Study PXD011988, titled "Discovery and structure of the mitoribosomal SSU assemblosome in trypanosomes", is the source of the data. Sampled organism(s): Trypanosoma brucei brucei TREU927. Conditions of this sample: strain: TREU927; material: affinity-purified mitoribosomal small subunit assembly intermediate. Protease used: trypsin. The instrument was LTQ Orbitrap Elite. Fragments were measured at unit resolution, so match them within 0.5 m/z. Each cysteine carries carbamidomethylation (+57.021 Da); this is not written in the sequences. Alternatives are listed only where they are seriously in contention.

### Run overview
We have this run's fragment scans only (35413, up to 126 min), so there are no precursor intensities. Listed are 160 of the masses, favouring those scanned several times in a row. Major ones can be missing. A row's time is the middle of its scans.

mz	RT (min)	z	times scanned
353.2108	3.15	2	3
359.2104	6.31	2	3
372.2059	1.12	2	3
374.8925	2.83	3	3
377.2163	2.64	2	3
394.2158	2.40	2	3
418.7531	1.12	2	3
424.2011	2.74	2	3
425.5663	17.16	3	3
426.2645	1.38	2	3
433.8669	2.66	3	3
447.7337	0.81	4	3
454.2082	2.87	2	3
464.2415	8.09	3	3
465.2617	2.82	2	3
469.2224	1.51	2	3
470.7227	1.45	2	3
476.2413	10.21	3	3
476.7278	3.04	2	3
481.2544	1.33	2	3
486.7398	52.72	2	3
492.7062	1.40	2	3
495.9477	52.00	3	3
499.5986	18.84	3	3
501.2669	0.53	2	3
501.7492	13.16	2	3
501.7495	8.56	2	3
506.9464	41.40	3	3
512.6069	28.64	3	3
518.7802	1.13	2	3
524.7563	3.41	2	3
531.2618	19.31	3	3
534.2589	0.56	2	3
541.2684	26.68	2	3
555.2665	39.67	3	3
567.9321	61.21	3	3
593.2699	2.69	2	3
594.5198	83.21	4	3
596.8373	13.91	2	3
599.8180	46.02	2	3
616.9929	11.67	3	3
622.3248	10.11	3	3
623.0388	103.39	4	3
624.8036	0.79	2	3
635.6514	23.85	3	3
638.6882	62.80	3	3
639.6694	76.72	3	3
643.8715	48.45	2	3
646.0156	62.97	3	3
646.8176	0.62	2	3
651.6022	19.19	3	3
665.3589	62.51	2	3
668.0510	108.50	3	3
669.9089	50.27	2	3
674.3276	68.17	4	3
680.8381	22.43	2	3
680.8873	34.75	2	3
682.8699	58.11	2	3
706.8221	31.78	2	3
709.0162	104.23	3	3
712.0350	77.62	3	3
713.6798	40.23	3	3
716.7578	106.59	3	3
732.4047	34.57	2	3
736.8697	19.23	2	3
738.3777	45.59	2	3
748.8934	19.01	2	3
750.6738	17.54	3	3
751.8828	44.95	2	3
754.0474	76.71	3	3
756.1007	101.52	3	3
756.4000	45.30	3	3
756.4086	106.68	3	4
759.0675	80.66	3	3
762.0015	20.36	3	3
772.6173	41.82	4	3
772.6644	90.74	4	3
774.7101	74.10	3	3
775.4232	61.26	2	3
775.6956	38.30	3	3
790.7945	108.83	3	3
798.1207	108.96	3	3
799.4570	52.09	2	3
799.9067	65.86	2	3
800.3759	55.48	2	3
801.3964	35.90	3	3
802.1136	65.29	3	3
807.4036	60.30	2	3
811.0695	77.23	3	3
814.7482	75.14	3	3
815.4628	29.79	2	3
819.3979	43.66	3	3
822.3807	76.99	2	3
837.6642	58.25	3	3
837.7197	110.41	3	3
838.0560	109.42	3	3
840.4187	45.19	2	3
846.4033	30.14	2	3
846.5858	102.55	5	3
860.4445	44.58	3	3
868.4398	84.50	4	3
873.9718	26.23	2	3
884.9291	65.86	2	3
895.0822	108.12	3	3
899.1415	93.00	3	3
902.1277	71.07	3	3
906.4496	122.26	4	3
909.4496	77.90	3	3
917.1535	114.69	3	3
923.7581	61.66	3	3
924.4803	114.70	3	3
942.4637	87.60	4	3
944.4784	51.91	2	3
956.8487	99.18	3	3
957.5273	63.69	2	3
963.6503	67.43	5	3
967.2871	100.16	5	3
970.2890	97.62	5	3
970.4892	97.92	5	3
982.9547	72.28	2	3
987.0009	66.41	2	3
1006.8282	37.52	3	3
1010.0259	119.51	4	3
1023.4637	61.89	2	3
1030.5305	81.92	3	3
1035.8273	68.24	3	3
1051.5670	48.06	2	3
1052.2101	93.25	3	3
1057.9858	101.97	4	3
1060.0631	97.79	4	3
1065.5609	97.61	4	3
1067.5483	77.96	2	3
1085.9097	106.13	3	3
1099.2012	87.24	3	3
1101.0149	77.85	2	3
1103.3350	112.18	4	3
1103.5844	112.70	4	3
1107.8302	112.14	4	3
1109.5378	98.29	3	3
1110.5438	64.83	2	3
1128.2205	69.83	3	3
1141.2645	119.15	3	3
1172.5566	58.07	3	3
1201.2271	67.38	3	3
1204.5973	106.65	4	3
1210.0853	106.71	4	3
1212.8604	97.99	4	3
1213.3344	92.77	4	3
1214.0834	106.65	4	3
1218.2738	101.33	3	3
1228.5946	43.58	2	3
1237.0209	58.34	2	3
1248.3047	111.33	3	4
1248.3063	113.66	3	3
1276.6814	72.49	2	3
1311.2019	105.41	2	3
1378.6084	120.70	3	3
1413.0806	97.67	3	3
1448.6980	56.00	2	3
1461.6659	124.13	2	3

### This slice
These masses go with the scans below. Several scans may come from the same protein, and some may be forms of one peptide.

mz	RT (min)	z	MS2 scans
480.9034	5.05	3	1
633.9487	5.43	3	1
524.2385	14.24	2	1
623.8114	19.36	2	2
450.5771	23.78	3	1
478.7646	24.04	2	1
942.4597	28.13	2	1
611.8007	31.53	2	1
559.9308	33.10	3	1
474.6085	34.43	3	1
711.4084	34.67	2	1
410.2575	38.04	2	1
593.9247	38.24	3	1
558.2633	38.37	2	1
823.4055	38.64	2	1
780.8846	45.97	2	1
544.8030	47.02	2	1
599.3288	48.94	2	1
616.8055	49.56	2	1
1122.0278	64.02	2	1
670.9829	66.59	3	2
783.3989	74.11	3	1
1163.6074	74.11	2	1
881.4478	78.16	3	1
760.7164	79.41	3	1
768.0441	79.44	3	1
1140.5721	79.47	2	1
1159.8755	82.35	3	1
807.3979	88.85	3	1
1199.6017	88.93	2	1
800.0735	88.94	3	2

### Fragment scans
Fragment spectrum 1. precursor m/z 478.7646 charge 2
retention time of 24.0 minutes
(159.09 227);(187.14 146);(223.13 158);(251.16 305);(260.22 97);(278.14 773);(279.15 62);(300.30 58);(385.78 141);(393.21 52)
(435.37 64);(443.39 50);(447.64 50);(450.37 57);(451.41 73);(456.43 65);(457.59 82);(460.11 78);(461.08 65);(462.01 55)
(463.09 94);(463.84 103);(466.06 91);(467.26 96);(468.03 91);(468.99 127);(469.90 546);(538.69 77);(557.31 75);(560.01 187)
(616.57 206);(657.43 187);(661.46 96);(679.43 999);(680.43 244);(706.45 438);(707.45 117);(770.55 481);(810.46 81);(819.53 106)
Peptide call: HLSLLDMK, probability 99%
Protein: Uncharacterized protein (Tb10.70.5900, Q38C50)
Matched peaks: 278.14 y2; 393.21 y3; 706.45 y6; 819.53 y7; 251.16 b2; 451.41 b4; 679.43 b6; 810.46 b7; 260.22 y2-H2O; 661.46 b6-H2O; 223.13 a2; 469.90 precursor-H2O²⁺; 680.43 b6 13C; 707.45 y6 13C

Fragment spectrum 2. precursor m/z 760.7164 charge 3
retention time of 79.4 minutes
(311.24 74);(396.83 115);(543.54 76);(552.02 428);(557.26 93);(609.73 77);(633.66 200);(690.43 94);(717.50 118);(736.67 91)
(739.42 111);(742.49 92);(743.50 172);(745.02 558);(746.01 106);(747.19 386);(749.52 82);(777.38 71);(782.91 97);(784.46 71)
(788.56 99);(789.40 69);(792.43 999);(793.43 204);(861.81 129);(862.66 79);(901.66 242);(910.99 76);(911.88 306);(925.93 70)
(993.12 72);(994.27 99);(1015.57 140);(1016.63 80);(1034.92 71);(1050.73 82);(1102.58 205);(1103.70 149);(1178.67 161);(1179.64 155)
Peptide call: LMQLACALNYPNVPELFMR, probability 90%
Protein: Uncharacterized protein (Tb10.70.5900, Q38C50)
Matched peaks: 792.43 y6; 396.83 y6²⁺; 1102.58 y9; 552.02 y9²⁺; 633.66 y10²⁺; 690.43 y11²⁺; 747.19 y12²⁺; 557.26 b5; 717.50 b6; 788.56 b7; 901.66 b8; 1015.57 b9; 1178.67 b10; 745.02 b13²⁺; 784.46 b14-H2O²⁺; 1016.63 b9 13C; 1103.70 y9 13C

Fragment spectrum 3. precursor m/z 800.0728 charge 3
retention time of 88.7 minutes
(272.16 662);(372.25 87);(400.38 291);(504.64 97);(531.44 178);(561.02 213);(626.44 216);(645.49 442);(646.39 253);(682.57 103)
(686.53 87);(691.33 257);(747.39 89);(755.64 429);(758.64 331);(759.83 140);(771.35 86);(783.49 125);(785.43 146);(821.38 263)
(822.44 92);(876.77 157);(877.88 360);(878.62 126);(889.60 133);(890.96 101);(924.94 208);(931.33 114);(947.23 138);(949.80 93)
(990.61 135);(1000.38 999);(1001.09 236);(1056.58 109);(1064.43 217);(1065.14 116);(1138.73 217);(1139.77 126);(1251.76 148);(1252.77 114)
Peptide call: TPGPTVEEITLLEEMINMQPR, probability 99%
Protein: Uncharacterized protein (Tb10.70.5900, Q38C50)
Matched peaks: 272.16 y2; 400.38 y3; 531.44 y4; 645.49 y5; 758.64 y6; 889.60 y7; 682.57 b7; 1138.73 b11; 1251.76 b12; 626.44 b12²⁺; 691.33 b13²⁺; 755.64 b14²⁺; 821.38 b15²⁺; 877.88 b16²⁺; 1000.38 b18²⁺; 1064.43 b19²⁺; 504.64 b10-H2O²⁺; 561.02 b11-H2O²⁺; 783.49 a8; 759.83 y6 13C; 1139.77 b11 13C; 1252.77 b12 13C

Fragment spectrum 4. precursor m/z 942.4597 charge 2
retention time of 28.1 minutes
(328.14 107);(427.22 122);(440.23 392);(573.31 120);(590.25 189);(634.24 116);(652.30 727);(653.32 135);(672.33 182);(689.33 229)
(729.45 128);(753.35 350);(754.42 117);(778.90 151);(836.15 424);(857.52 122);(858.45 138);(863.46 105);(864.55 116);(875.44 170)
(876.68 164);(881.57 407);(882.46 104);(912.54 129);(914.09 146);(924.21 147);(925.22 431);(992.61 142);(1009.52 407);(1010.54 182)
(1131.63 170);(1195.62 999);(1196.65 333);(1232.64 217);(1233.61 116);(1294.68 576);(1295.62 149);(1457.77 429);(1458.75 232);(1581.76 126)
Peptide call: NVNVYVWQQTPDHQR, probability 99%
Protein: Uncharacterized protein (Tb10.70.5900, Q38C50)
Matched peaks: 440.23 y3; 652.30 y5; 753.35 y6; 881.57 y7; 1009.52 y8; 1195.62 y9; 1294.68 y10; 1457.77 y11; 729.45 y11²⁺; 778.90 y12²⁺; 836.15 y13²⁺; 328.14 b3; 427.22 b4; 590.25 b5; 689.33 b6; 875.44 b7; 1131.63 b9; 1232.64 b10; 1581.76 b13; 634.24 y5-H2O; 863.46 y7-H2O; 573.31 b5-NH3; 672.33 b6-NH3; 857.52 b7-H2O; 858.45 b7-NH3; 653.32 y5 13C; 754.42 y6 13C; 882.46 y7 13C; 1010.54 y8 13C; 1196.65 y9 13C; 1233.61 b10 13C; 1295.62 y10 13C; 1458.75 y11 13C

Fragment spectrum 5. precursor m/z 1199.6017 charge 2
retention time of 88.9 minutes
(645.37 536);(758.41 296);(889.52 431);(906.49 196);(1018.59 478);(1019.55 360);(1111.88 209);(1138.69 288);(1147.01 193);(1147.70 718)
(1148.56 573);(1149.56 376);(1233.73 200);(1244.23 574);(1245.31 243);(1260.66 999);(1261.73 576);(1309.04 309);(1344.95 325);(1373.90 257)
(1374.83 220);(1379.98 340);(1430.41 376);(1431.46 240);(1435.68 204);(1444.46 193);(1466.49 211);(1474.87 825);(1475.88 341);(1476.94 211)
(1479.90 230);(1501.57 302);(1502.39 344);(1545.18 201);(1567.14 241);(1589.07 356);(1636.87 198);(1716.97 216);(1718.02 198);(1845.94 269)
Same neutral mass as scan 3, at another charge and at about the same time. Shared peaks include that scan's b11, y5, y6 and y7.
Peptide call: TPGPTVEEITLLEEMINMQPR, probability 99%
Protein: Uncharacterized protein (Tb10.70.5900, Q38C50)
Matched peaks: 645.37 y5; 758.41 y6; 889.52 y7; 1018.59 y8; 1147.70 y9; 1260.66 y10; 1373.90 y11; 1474.87 y12; 1716.97 y14; 1845.94 y15; 1138.69 b11; 906.49 b9-H2O; 1233.73 b12-H2O; 1019.55 y8 13C; 1148.56 y9 13C; 1261.73 y10 13C; 1374.83 y11 13C; 1475.88 y12 13C; 1718.02 y14 13C

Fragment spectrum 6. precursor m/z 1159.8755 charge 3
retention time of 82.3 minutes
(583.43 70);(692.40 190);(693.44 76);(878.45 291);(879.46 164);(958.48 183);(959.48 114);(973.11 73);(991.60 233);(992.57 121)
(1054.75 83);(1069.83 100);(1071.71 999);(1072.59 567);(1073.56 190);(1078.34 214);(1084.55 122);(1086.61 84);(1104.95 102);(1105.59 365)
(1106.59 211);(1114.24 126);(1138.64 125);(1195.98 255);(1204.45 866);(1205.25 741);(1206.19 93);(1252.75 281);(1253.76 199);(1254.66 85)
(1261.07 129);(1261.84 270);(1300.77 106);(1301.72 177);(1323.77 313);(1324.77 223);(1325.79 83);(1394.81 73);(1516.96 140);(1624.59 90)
Peptide call: KGELDENTALPQNQDWSEVAFNLWNMSQGR, probability 90%
Protein: Uncharacterized protein (Tb10.70.5900, Q38C50)
Matched peaks: 692.40 y6; 878.45 y7; 991.60 y8; 1105.59 y9; 1252.75 y10; 1323.77 y11; 1204.45 y20²⁺; 1261.07 y21²⁺; 958.48 b9; 1071.71 b10; 1078.34 b19²⁺; 1300.77 b23²⁺; 1394.81 y24-H2O²⁺; 693.44 y6 13C; 879.46 y7 13C; 959.48 b9 13C; 992.57 y8 13C; 1072.59 b10 13C; 1106.59 y9 13C; 1253.76 y10 13C; 1324.77 y11 13C

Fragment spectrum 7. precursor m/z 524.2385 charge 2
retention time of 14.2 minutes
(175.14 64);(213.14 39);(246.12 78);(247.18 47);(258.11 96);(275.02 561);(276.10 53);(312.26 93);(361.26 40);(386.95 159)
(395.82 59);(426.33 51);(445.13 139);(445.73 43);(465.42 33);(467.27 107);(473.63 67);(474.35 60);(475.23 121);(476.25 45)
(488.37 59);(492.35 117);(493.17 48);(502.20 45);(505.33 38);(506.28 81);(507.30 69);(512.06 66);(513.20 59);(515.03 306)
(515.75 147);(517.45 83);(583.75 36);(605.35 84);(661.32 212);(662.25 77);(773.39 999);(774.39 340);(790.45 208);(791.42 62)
Peptide call: NCPALMDAR, probability 99%
Protein: Uncharacterized protein (Tb10.70.5900, Q38C50)
Matched peaks: 175.14 y1; 246.12 y2; 361.26 y3; 492.35 y4; 605.35 y5; 773.39 y7; 467.27 y8²⁺; 275.02 b2; 474.35 y4-H2O; 475.23 y4-NH3; 258.11 b2-NH3; 515.03 precursor-H2O²⁺; 476.25 y4-NH3 13C; 493.17 y4 13C; 774.39 y7 13C

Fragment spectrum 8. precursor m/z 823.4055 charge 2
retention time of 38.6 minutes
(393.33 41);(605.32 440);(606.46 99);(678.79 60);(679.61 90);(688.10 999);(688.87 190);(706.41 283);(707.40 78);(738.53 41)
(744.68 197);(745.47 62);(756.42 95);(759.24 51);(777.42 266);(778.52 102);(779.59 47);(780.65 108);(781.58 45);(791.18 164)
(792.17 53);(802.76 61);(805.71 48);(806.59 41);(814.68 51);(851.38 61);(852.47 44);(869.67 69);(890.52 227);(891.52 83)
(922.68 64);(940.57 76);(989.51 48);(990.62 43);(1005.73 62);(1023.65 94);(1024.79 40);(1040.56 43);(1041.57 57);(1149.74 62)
Peptide call: ASLPQCVIATPDMSR, probability 99%
Protein: Uncharacterized protein (Tb10.70.5900, Q38C50)
Matched peaks: 393.33 y3; 605.32 y5; 706.41 y6; 777.42 y7; 890.52 y8; 989.51 y9; 1149.74 y10; 688.10 y12²⁺; 744.68 y13²⁺; 756.42 b7; 869.67 b8; 940.57 b9; 1041.57 b10; 738.53 b7-H2O; 922.68 b9-H2O; 1023.65 b10-H2O; 606.46 y5 13C; 707.40 y6 13C; 778.52 y7 13C; 891.52 y8 13C; 1024.79 b10-H2O 13C

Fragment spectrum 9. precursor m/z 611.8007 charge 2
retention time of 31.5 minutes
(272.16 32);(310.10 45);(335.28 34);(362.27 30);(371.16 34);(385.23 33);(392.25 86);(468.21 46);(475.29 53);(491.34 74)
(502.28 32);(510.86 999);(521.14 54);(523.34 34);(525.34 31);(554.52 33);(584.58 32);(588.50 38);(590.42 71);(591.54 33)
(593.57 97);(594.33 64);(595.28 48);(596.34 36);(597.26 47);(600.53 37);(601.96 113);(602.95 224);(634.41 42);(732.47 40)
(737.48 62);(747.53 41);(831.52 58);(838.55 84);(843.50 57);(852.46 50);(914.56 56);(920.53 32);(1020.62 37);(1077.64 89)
Peptide call: DSPADFVVGTSK, probability 99%
Protein: Uncharacterized protein (Tb10.70.5900, Q38C50)
Matched peaks: 335.28 y3; 392.25 y4; 491.34 y5; 590.42 y6; 737.48 y7; 852.46 y8; 1020.62 y10; 510.86 y10²⁺; 554.52 y11²⁺; 371.16 b4; 732.47 b7; 831.52 b8; 468.21 b5-H2O; 272.16 a3; 602.95 precursor-H2O²⁺; 591.54 y6 13C

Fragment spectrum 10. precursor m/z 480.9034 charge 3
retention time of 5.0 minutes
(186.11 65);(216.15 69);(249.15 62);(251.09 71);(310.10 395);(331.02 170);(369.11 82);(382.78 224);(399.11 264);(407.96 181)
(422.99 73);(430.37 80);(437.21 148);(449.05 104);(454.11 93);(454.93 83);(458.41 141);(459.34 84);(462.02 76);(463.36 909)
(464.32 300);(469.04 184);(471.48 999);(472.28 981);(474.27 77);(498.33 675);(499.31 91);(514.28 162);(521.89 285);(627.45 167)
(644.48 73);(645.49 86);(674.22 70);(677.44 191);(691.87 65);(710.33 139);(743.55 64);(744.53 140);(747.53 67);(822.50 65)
Peptide call: RLLDEHYDHSR, probability 99%
Protein: Uncharacterized protein (Tb10.70.5900, Q38C50)
Matched peaks: 399.11 y3; 514.28 y4; 677.44 y5; 407.96 y6²⁺; 498.33 b4; 627.45 b5; 382.78 b6²⁺; 310.10 b7³⁺; 521.89 b8²⁺; 463.36 y7-H2O²⁺; 499.31 b4 13C

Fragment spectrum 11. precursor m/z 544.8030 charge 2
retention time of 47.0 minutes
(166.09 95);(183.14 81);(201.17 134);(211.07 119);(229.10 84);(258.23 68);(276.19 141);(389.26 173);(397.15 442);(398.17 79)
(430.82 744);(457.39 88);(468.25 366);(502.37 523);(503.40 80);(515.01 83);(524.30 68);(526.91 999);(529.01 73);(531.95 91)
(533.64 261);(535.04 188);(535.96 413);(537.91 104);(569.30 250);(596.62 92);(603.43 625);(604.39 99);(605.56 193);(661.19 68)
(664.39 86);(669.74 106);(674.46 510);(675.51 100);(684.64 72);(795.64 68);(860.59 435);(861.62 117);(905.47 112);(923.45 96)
Peptide call: EVWATLLEK, probability 99%
Protein: Uncharacterized protein (Tb10.70.5900, Q38C50)
Matched peaks: 276.19 y2; 389.26 y3; 502.37 y4; 603.43 y5; 674.46 y6; 860.59 y7; 430.82 y7²⁺; 229.10 b2; 258.23 y2-H2O; 211.07 b2-H2O; 397.15 b3-H2O; 468.25 b4-H2O; 569.30 b5-H2O; 795.64 b7-H2O; 201.17 a2; 535.96 precursor-H2O²⁺; 503.40 y4 13C; 604.39 y5 13C; 675.51 y6 13C; 861.62 y7 13C

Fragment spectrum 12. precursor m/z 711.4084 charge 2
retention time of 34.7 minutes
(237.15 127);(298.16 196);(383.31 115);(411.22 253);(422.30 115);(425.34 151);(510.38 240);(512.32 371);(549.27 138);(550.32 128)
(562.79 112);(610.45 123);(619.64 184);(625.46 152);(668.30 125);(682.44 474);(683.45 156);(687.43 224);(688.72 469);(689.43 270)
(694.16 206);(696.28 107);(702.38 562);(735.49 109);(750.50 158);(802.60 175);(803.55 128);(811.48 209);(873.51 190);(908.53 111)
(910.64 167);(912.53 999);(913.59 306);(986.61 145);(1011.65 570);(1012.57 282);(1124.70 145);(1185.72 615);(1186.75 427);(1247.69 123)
Peptide call: SPLLVTEGISHIR, probability 99%
Protein: Uncharacterized protein (Tb10.70.5900, Q38C50)
Matched peaks: 425.34 y3; 512.32 y4; 625.46 y5; 682.44 y6; 811.48 y7; 912.53 y8; 1011.65 y9; 1124.70 y10; 562.79 y10²⁺; 619.64 y11²⁺; 298.16 b3; 411.22 b4; 510.38 b5; 910.64 b9; 1247.69 b12; 610.45 y11-H2O²⁺; 383.31 a4; 702.38 precursor-H2O²⁺; 683.45 y6 13C; 913.59 y8 13C; 1012.57 y9 13C

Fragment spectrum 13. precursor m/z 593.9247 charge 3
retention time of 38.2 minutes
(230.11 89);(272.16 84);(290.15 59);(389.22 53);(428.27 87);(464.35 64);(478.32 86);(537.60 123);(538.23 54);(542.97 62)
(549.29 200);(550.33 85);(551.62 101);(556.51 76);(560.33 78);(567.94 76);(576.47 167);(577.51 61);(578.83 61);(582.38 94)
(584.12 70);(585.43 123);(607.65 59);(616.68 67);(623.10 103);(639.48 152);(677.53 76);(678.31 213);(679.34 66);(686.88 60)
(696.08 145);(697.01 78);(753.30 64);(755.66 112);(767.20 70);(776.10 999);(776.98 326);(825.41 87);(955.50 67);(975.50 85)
Peptide call: TQCLHEWFECVDR, probability 99%
Protein: Uncharacterized protein (Tb10.70.5900, Q38C50)
Matched peaks: 290.15 y2; 389.22 y3; 549.29 y4; 678.31 y5; 825.41 y6; 639.48 y9²⁺; 696.08 y10²⁺; 464.35 y10³⁺; 776.10 y11²⁺; 560.33 y12³⁺; 230.11 b2; 955.50 b7; 478.32 b7²⁺; 551.62 b8²⁺; 272.16 y2-H2O; 686.88 y10-H2O²⁺; 550.33 y4 13C; 679.34 y5 13C

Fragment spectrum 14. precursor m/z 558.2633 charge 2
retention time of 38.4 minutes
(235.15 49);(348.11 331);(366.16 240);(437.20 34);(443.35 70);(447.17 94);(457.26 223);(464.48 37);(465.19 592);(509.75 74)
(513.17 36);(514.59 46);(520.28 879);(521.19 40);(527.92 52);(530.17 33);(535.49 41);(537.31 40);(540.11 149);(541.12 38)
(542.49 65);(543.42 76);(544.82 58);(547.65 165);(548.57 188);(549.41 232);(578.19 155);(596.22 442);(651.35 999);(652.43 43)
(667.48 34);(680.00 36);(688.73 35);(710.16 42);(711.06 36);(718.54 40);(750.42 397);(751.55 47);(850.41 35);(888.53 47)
Peptide call: DSYVMPFTR, probability 99%
Protein: Uncharacterized protein (Tb10.70.5900, Q38C50)
Matched peaks: 520.28 y4; 651.35 y5; 750.42 y6; 457.26 y7²⁺; 366.16 b3; 465.19 b4; 596.22 b5; 348.11 b3-H2O; 447.17 b4-H2O; 578.19 b5-H2O; 437.20 a4; 549.41 precursor-H2O²⁺; 521.19 y4 13C; 652.43 y5 13C; 751.55 y6 13C

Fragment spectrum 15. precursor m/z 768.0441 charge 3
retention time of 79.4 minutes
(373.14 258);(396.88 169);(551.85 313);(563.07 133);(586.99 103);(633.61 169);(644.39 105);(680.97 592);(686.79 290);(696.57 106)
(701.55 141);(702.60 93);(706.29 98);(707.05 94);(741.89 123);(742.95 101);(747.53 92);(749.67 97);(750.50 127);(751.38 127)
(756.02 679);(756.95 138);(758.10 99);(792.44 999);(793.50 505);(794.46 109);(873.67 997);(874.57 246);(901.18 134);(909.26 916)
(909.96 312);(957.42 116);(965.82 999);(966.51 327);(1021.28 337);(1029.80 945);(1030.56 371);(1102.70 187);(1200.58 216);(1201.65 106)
Peptide call: no confident match

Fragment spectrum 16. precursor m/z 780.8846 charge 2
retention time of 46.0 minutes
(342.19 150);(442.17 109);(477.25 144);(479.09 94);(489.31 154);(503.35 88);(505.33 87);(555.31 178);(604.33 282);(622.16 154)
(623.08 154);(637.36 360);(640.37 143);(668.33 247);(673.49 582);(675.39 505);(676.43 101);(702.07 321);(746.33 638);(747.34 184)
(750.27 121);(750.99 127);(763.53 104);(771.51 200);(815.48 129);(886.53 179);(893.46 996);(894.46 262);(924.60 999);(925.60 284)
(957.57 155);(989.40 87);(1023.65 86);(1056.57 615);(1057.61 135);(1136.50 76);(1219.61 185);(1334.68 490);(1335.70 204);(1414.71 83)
Peptide call: LIDYYFAADNVEK, probability 99%
Protein: Uncharacterized protein (Tb10.70.5900, Q38C50)
Matched peaks: 489.31 y4; 604.33 y5; 675.39 y6; 746.33 y7; 893.46 y8; 1056.57 y9; 1219.61 y10; 1334.68 y11; 342.19 b3; 505.33 b4; 668.33 b5; 815.48 b6; 886.53 b7; 957.57 b8; 1414.71 b12; 477.25 a4; 640.37 a5; 676.43 y6 13C; 747.34 y7 13C; 894.46 y8 13C; 1057.61 y9 13C; 1335.70 y11 13C

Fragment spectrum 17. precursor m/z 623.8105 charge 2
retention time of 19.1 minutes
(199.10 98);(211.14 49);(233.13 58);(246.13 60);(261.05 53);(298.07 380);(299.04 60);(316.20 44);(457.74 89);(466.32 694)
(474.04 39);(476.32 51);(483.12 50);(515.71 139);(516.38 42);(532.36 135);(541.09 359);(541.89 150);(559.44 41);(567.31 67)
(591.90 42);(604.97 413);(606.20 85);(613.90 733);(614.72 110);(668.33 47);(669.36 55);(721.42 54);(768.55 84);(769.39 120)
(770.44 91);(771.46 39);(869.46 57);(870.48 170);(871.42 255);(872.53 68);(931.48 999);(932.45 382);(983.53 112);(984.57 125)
Peptide call: DTVPLTGSDDVK, probability 90%
Protein: Uncharacterized protein (Tb10.70.5900, Q38C50)
Matched peaks: 246.13 y2; 476.32 y4; 721.42 y7; 931.48 y9; 466.32 y9²⁺; 515.71 y10²⁺; 316.20 b3; 199.10 b2-H2O; 298.07 b3-H2O; 983.53 b10-H2O; 932.45 y9 13C

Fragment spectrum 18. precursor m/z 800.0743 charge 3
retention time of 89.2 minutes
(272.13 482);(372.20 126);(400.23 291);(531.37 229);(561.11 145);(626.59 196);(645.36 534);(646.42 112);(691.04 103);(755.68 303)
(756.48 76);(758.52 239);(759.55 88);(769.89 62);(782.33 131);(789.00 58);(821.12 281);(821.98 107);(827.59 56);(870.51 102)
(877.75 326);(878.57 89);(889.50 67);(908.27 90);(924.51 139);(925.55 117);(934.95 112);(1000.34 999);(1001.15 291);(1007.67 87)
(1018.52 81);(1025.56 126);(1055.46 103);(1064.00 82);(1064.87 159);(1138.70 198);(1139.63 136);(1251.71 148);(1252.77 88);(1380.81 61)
The same precursor as scan 3. Shared peaks include that scan's b18²⁺, b19²⁺, y2, y3, y4, y5, y6 and y7.
Peptide call: TPGPTVEEITLLEEMINMQPR, probability 99%
Protein: Uncharacterized protein (Tb10.70.5900, Q38C50)
Matched peaks: 272.13 y2; 400.23 y3; 531.37 y4; 645.36 y5; 758.52 y6; 889.50 y7; 1018.52 y8; 924.51 b9; 1025.56 b10; 1138.70 b11; 1251.71 b12; 626.59 b12²⁺; 1380.81 b13; 691.04 b13²⁺; 755.68 b14²⁺; 821.12 b15²⁺; 877.75 b16²⁺; 934.95 b17²⁺; 1000.34 b18²⁺; 1064.00 b19²⁺; 561.11 b11-H2O²⁺; 646.42 y5 13C; 759.55 y6 13C; 1139.63 b11 13C; 1252.77 b12 13C

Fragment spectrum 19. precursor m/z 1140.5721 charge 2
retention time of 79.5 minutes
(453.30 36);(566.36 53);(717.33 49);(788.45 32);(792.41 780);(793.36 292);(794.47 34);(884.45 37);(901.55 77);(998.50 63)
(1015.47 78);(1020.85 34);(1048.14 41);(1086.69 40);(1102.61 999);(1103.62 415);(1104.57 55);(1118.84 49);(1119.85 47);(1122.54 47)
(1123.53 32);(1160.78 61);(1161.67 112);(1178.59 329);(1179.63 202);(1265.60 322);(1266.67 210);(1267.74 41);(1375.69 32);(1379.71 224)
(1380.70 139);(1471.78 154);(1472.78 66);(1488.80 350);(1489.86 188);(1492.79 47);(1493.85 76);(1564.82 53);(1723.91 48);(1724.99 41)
Same neutral mass as scan 2, at another charge and at about the same time. Recurring here: that scan's b6, b7, b8, b9, b10, y6 and y9.
Peptide call: LMQLACALNYPNVPELFMR, probability 99%
Protein: Uncharacterized protein (Tb10.70.5900, Q38C50)
Matched peaks: 453.30 y3; 566.36 y4; 792.41 y6; 1102.61 y9; 1265.60 y10; 1379.71 y11; 1492.79 y12; 1723.91 y14; 717.33 b6; 788.45 b7; 901.55 b8; 1015.47 b9; 1178.59 b10; 1488.80 b13; 884.45 b8-NH3; 998.50 b9-NH3; 1161.67 b10-NH3; 1471.78 b13-NH3; 793.36 y6 13C; 1103.62 y9 13C; 1179.63 b10 13C; 1266.67 y10 13C; 1380.70 y11 13C; 1472.78 b13-NH3 13C; 1489.86 b13 13C; 1724.99 y14 13C

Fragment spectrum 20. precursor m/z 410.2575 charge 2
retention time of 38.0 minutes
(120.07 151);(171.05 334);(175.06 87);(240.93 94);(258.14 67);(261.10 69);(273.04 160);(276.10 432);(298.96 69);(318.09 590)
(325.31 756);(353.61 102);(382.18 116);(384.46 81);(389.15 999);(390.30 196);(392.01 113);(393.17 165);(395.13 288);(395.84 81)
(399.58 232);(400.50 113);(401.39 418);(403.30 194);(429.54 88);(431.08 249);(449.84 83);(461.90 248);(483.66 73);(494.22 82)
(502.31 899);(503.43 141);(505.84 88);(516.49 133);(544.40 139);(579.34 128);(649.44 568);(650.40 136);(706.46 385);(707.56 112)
Peptide call: LGFLLTR, probability 99%
Protein: Uncharacterized protein (Tb10.70.5900, Q38C50)
Matched peaks: 175.06 y1; 276.10 y2; 389.15 y3; 502.31 y4; 649.44 y5; 325.31 y5²⁺; 706.46 y6; 353.61 y6²⁺; 171.05 b2; 318.09 b3; 431.08 b4; 544.40 b5; 258.14 y2-H2O; 401.39 precursor-H2O²⁺; 120.07 F immonium; 390.30 y3 13C; 503.43 y4 13C; 650.40 y5 13C; 707.56 y6 13C

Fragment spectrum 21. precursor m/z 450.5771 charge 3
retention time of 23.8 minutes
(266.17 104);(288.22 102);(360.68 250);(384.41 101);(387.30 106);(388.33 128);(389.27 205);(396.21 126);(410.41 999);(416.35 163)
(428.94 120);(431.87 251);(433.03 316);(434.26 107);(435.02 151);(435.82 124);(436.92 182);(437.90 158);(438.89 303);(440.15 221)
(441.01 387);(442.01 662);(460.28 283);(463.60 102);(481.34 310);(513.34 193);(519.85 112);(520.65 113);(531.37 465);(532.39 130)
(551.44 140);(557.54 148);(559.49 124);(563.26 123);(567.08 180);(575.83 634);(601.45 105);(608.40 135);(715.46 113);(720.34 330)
Peptide call: HQLPEDVAATLR, probability 99%
Protein: Uncharacterized protein (Tb10.70.5900, Q38C50)
Matched peaks: 288.22 y2; 389.27 y3; 460.28 y4; 531.37 y5; 266.17 b2; 720.34 b6; 360.68 b6²⁺; 410.41 b7²⁺; 481.34 b9²⁺; 513.34 y5-H2O; 532.39 y5 13C

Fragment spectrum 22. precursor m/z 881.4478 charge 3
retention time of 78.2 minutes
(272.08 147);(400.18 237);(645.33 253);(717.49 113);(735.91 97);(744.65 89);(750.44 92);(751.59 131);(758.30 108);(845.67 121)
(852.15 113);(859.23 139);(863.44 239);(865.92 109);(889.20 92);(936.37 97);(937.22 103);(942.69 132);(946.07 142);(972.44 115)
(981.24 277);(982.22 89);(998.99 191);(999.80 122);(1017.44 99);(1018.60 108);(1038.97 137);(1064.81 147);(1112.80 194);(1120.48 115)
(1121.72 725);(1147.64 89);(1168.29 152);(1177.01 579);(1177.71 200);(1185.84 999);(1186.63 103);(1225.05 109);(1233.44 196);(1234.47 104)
Peptide call: SRTPGPTVEEITLLEEMINMQPR as its M+1 isotope, probability 40%
Protein: Uncharacterized protein (Tb10.70.5900, Q38C50), if the peptide is right
Matched peaks: 272.08 y2; 400.18 y3; 645.33 y5; 758.30 y6; 889.20 y7; 1018.60 y8; 1147.64 y9; 859.23 y14²⁺; 852.15 y22³⁺; 942.69 b17²⁺; 998.99 b18²⁺; 1121.72 b20²⁺; 1185.84 b21²⁺; 1225.05 b22-H2O²⁺; 1177.01 b21-H2O²⁺ or b21-NH3²⁺

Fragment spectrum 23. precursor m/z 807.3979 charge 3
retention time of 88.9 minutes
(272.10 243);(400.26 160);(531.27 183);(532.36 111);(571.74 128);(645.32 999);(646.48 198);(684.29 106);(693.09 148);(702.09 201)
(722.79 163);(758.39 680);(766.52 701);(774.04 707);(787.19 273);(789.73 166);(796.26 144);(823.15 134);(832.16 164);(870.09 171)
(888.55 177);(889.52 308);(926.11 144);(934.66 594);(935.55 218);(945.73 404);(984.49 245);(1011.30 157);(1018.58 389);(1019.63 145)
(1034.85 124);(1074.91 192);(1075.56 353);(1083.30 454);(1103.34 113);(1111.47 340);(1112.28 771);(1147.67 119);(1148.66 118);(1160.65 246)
Relative to scan 18, this peptide measures about 21.97 Da heavier. Recurring here: scan 18's y2, y3, y4, y5, y6, y7 and y8. Shifted by that mass, divided by the ion's charge: scan 18's b11 to 1160.65, b13²⁺ to 702.09, b14²⁺ to 766.52, b15²⁺ to 832.16, b16²⁺ to 888.55.
Peptide call: TPGPTVEEITLLEEMINMQPR with a sodium ion in place of a proton (+21.982 Da) (unlocalised), probability 90%
Protein: Uncharacterized protein (Tb10.70.5900, Q38C50)
Matched peaks: 272.10 y2; 400.26 y3; 531.27 y4; 645.32 y5; 758.39 y6; 889.52 y7; 1018.58 y8; 1147.67 y9; 870.09 y14²⁺; 934.66 y15²⁺; 1034.85 y17²⁺; 1083.30 y18²⁺; 1111.47 y19²⁺; 1160.65 b11; 702.09 b13²⁺; 766.52 b14²⁺; 832.16 b15²⁺; 888.55 b16²⁺; 945.73 b17²⁺; 1011.30 b18²⁺; 571.74 b11-H2O²⁺; 693.09 b13-H2O²⁺; 823.15 b15-H2O²⁺; 646.48 y5 13C; 1019.63 y8 13C

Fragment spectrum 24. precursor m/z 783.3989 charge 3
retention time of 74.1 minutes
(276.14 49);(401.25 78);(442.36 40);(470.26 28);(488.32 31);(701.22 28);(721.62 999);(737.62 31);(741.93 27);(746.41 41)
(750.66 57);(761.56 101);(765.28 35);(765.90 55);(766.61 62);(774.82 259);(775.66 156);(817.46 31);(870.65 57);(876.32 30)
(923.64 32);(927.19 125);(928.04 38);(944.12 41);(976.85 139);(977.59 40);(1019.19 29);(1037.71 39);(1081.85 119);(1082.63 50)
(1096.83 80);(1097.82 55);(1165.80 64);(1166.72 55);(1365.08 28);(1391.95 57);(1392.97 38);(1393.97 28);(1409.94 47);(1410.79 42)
Peptide call: VSPIVLQESLIGAAMAEEPDTR with a sodium ion in place of a proton (+21.982 Da) (unlocalised), probability 40%
Protein: Uncharacterized protein (Tb10.70.5900, Q38C50), if the peptide is right
Matched peaks: 276.14 y2; 488.32 y4; 746.41 y6; 817.46 y7; 927.19 y17²⁺; 976.85 y18²⁺; 1081.85 y20²⁺; 737.62 b7; 766.61 b15²⁺; 470.26 y4-H2O; 721.62 y14-H2O²⁺

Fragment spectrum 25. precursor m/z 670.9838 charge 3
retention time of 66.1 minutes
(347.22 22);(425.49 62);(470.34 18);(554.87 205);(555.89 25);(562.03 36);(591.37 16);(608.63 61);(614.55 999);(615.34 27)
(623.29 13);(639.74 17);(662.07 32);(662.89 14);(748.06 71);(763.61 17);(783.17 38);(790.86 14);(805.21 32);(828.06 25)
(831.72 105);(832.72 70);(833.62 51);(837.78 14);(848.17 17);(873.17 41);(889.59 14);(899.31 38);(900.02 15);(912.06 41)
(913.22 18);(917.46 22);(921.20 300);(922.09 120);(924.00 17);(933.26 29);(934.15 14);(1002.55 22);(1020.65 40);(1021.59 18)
Peptide call: no confident match

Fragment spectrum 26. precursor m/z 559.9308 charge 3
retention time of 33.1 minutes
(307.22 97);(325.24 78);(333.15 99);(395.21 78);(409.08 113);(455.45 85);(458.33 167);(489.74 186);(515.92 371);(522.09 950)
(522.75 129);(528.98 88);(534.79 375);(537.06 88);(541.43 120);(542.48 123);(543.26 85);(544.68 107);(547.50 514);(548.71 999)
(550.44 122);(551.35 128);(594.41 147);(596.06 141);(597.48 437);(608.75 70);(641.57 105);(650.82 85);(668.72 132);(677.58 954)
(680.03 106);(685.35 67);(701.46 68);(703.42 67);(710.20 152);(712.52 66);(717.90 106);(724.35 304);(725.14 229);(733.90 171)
Peptide call: NPLCYDVLNGHGYR, probability 99%
Protein: Uncharacterized protein (Tb10.70.5900, Q38C50)
Matched peaks: 395.21 y3; 703.42 y6; 409.08 y7²⁺; 458.33 y8²⁺; 515.92 y9²⁺; 597.48 y10²⁺; 677.58 y11²⁺; 733.90 y12²⁺; 489.74 y12³⁺; 522.09 y13³⁺; 325.24 b3; 685.35 y6-H2O; 307.22 b3-H2O

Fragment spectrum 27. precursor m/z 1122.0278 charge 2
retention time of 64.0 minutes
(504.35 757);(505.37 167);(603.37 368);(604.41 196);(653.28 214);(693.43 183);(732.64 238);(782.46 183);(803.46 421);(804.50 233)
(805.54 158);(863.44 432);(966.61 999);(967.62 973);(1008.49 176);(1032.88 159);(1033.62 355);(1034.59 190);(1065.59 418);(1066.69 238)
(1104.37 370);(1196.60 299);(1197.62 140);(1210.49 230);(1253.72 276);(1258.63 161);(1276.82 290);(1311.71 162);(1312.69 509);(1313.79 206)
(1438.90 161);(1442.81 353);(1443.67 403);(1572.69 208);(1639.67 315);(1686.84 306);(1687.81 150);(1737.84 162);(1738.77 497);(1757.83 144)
Peptide call: MIAVMEDAEGYGIGIAESSTAK, probability 60%
Protein: Uncharacterized protein (Tb10.70.5900, Q38C50), if the peptide is right
Matched peaks: 693.43 y7; 863.44 y9; 1033.62 y11; 1196.60 y12; 1253.72 y13; 1210.49 b11; 1034.59 y11 13C; 1197.62 y12 13C

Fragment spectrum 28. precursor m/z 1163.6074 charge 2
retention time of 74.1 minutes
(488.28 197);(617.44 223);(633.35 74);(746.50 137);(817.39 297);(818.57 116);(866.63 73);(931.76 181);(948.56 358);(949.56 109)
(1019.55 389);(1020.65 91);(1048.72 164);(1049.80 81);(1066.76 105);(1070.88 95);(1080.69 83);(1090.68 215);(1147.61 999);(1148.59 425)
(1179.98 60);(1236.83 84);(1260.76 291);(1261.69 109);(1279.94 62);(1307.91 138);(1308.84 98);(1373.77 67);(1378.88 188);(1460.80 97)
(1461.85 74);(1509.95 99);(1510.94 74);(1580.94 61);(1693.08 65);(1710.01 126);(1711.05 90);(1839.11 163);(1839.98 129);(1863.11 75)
Peptide call: VSPIVLQESLIGAAMAEEPDTR, probability 90%
Protein: Uncharacterized protein (Tb10.70.5900, Q38C50)
Matched peaks: 488.28 y4; 617.44 y5; 746.50 y6; 817.39 y7; 948.56 y8; 1019.55 y9; 1090.68 y10; 1147.61 y11; 1260.76 y12; 1373.77 y13; 1460.80 y14; 1070.88 y20²⁺; 866.63 b8; 1066.76 b10; 1179.98 b11; 1236.83 b12; 1307.91 b13; 1378.88 b14; 1509.95 b15; 1580.94 b16; 1710.01 b17; 1839.11 b18; 1048.72 b10-H2O; 1693.08 b17-NH3; 1279.94 a13; 818.57 y7 13C; 949.56 y8 13C; 1020.65 y9 13C; 1148.59 y11 13C; 1261.69 y12 13C; 1308.84 b13 13C; 1461.85 y14 13C; 1510.94 b15 13C; 1711.05 b17 13C; 1839.98 b18 13C

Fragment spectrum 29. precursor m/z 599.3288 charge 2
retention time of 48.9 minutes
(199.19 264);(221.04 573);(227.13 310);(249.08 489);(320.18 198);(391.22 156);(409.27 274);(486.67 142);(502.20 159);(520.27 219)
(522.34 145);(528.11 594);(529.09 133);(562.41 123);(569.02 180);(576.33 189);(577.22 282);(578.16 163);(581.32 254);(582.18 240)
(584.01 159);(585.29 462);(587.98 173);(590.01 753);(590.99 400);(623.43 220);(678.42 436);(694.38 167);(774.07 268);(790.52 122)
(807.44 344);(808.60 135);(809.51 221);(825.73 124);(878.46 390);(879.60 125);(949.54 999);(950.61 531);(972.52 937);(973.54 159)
Peptide call: TFAAEGFTLIK, probability 99%
Protein: Uncharacterized protein (Tb10.70.5900, Q38C50)
Matched peaks: 678.42 y6; 807.44 y7; 878.46 y8; 949.54 y9; 249.08 b2; 320.18 b3; 391.22 b4; 520.27 b5; 577.22 b6; 790.52 y7-NH3; 502.20 b5-H2O; 221.04 a2; 590.01 precursor-H2O²⁺; 808.60 y7 13C; 879.60 y8 13C; 950.61 y9 13C

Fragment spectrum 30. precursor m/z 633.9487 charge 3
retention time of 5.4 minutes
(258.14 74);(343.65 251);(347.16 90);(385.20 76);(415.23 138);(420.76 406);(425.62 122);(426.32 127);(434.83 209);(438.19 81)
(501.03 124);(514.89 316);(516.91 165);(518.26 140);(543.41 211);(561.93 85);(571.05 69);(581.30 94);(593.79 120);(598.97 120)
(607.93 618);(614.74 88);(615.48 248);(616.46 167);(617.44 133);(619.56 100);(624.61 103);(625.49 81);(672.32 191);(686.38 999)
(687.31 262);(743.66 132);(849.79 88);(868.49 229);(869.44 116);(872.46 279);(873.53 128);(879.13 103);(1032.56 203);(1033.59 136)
Peptide call: SGGGRPCPVCGEPYNHR, probability 99%
Protein: Uncharacterized protein (Tb10.70.5900, Q38C50)
Matched peaks: 426.32 y3; 686.38 y5; 872.46 y7; 1032.56 y8; 516.91 y8²⁺; 614.74 y10²⁺; 743.66 y12²⁺; 415.23 b5; 672.32 b7; 385.20 b8²⁺; 868.49 b9; 434.83 b9²⁺; 514.89 b10²⁺; 543.41 b11²⁺; 607.93 b12²⁺; 687.31 y5 13C; 869.44 b9 13C; 873.53 y7 13C; 1033.59 y8 13C

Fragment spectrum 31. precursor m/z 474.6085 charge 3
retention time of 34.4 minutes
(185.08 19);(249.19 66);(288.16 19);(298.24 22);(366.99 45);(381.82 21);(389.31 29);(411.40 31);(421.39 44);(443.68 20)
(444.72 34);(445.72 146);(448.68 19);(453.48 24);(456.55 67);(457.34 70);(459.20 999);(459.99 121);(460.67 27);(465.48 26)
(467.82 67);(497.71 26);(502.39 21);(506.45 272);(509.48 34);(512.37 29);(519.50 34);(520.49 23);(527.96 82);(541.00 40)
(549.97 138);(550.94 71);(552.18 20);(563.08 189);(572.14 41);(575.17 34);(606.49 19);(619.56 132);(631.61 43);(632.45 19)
Same neutral mass as scan 12, in a different charge state and at about the same time. Shared peaks include that scan's b3, b4, y4, y10²⁺ and y11²⁺.
Peptide call: SPLLVTEGISHIR, probability 99%
Protein: Uncharacterized protein (Tb10.70.5900, Q38C50)
Matched peaks: 512.37 y4; 506.45 y9²⁺; 563.08 y10²⁺; 619.56 y11²⁺; 445.72 y12³⁺; 298.24 b3; 411.40 b4

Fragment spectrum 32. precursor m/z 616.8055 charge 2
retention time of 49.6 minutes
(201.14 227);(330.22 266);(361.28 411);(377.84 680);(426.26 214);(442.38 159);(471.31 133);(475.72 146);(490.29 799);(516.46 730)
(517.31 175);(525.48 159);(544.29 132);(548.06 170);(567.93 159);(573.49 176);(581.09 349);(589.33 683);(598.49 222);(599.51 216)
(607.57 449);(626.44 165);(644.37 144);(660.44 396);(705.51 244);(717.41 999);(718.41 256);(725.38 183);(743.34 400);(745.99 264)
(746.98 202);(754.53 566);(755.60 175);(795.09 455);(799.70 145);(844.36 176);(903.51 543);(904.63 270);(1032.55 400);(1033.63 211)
Peptide call: SIEWGAVEWR, probability 99%
Protein: Uncharacterized protein (Tb10.70.5900, Q38C50)
Matched peaks: 361.28 y2; 490.29 y3; 589.33 y4; 660.44 y5; 717.41 y6; 903.51 y7; 1032.55 y8; 201.14 b2; 330.22 b3; 644.37 b6; 743.34 b7; 725.38 b7-H2O; 607.57 precursor-H2O²⁺; 718.41 y6 13C; 904.63 y7 13C; 1033.63 y8 13C

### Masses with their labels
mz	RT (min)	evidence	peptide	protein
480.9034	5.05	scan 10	RLLDEHYDHSR	Uncharacterized protein (Q38C50)
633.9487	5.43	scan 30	SGGGRPCPVCGEPYNHR	Uncharacterized protein (Q38C50)
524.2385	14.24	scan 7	NCPALMDAR	Uncharacterized protein (Q38C50)
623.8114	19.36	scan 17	DTVPLTGSDDVK	Uncharacterized protein (Q38C50)
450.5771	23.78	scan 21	HQLPEDVAATLR	Uncharacterized protein (Q38C50)
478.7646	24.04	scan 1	HLSLLDMK	Uncharacterized protein (Q38C50)
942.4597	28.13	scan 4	NVNVYVWQQTPDHQR	Uncharacterized protein (Q38C50)
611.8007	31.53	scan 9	DSPADFVVGTSK	Uncharacterized protein (Q38C50)
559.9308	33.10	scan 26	NPLCYDVLNGHGYR	Uncharacterized protein (Q38C50)
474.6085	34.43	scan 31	SPLLVTEGISHIR	Uncharacterized protein (Q38C50)
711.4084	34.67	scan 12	SPLLVTEGISHIR	Uncharacterized protein (Q38C50)
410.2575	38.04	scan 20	LGFLLTR	Uncharacterized protein (Q38C50)
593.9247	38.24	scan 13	TQCLHEWFECVDR	Uncharacterized protein (Q38C50)
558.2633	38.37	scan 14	DSYVMPFTR	Uncharacterized protein (Q38C50)
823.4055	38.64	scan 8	ASLPQCVIATPDMSR	Uncharacterized protein (Q38C50)
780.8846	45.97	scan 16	LIDYYFAADNVEK	Uncharacterized protein (Q38C50)
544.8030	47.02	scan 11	EVWATLLEK	Uncharacterized protein (Q38C50)
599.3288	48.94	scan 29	TFAAEGFTLIK	Uncharacterized protein (Q38C50)
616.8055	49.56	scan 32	SIEWGAVEWR	Uncharacterized protein (Q38C50)
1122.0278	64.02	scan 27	MIAVMEDAEGYGIGIAESSTAK (uncertain)	Uncharacterized protein (Q38C50), if the peptide is right
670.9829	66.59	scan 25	unknown	-
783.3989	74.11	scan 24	VSPIVLQESLIGAAMAEEPDTR + a sodium ion in place of a proton (+21.982 Da) (site open) (only a guess)	Uncharacterized protein (Q38C50), if the peptide is right
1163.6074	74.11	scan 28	VSPIVLQESLIGAAMAEEPDTR	Uncharacterized protein (Q38C50)
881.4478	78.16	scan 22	SRTPGPTVEEITLLEEMINMQPR as its M+1 isotope (only a guess)	Uncharacterized protein (Q38C50), if the peptide is right
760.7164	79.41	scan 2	LMQLACALNYPNVPELFMR	Uncharacterized protein (Q38C50)
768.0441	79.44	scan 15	unknown	-
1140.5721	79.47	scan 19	LMQLACALNYPNVPELFMR	Uncharacterized protein (Q38C50)
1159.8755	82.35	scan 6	KGELDENTALPQNQDWSEVAFNLWNMSQGR	Uncharacterized protein (Q38C50)
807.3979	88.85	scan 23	TPGPTVEEITLLEEMINMQPR with a sodium ion in place of a proton (+21.982 Da); the site is not settled	Uncharacterized protein (Q38C50)
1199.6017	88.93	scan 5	TPGPTVEEITLLEEMINMQPR	Uncharacterized protein (Q38C50)
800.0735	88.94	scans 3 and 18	TPGPTVEEITLLEEMINMQPR	Uncharacterized protein (Q38C50)

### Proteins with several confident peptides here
- Scans 1, 2, 3, 4, 5, 6, 7, 8, 9, 10, 11, 12, 13, 14, 16, 17, 18, 19, 20, 21, 23, 26, 28, 29, 30, 31 and 32: 22 peptides of Uncharacterized protein (Tb10.70.5900, Q38C50). These scans cover residues 80-91, 114-127, 141-153, 157-174, 187-199, 299-311, 334-352, 355-369, 377-417, 420-459, 476-486, 501-512, 521-542, 548-565 and 579-619 of its 647 residues. Scans 22, 24 and 27 may belong here too.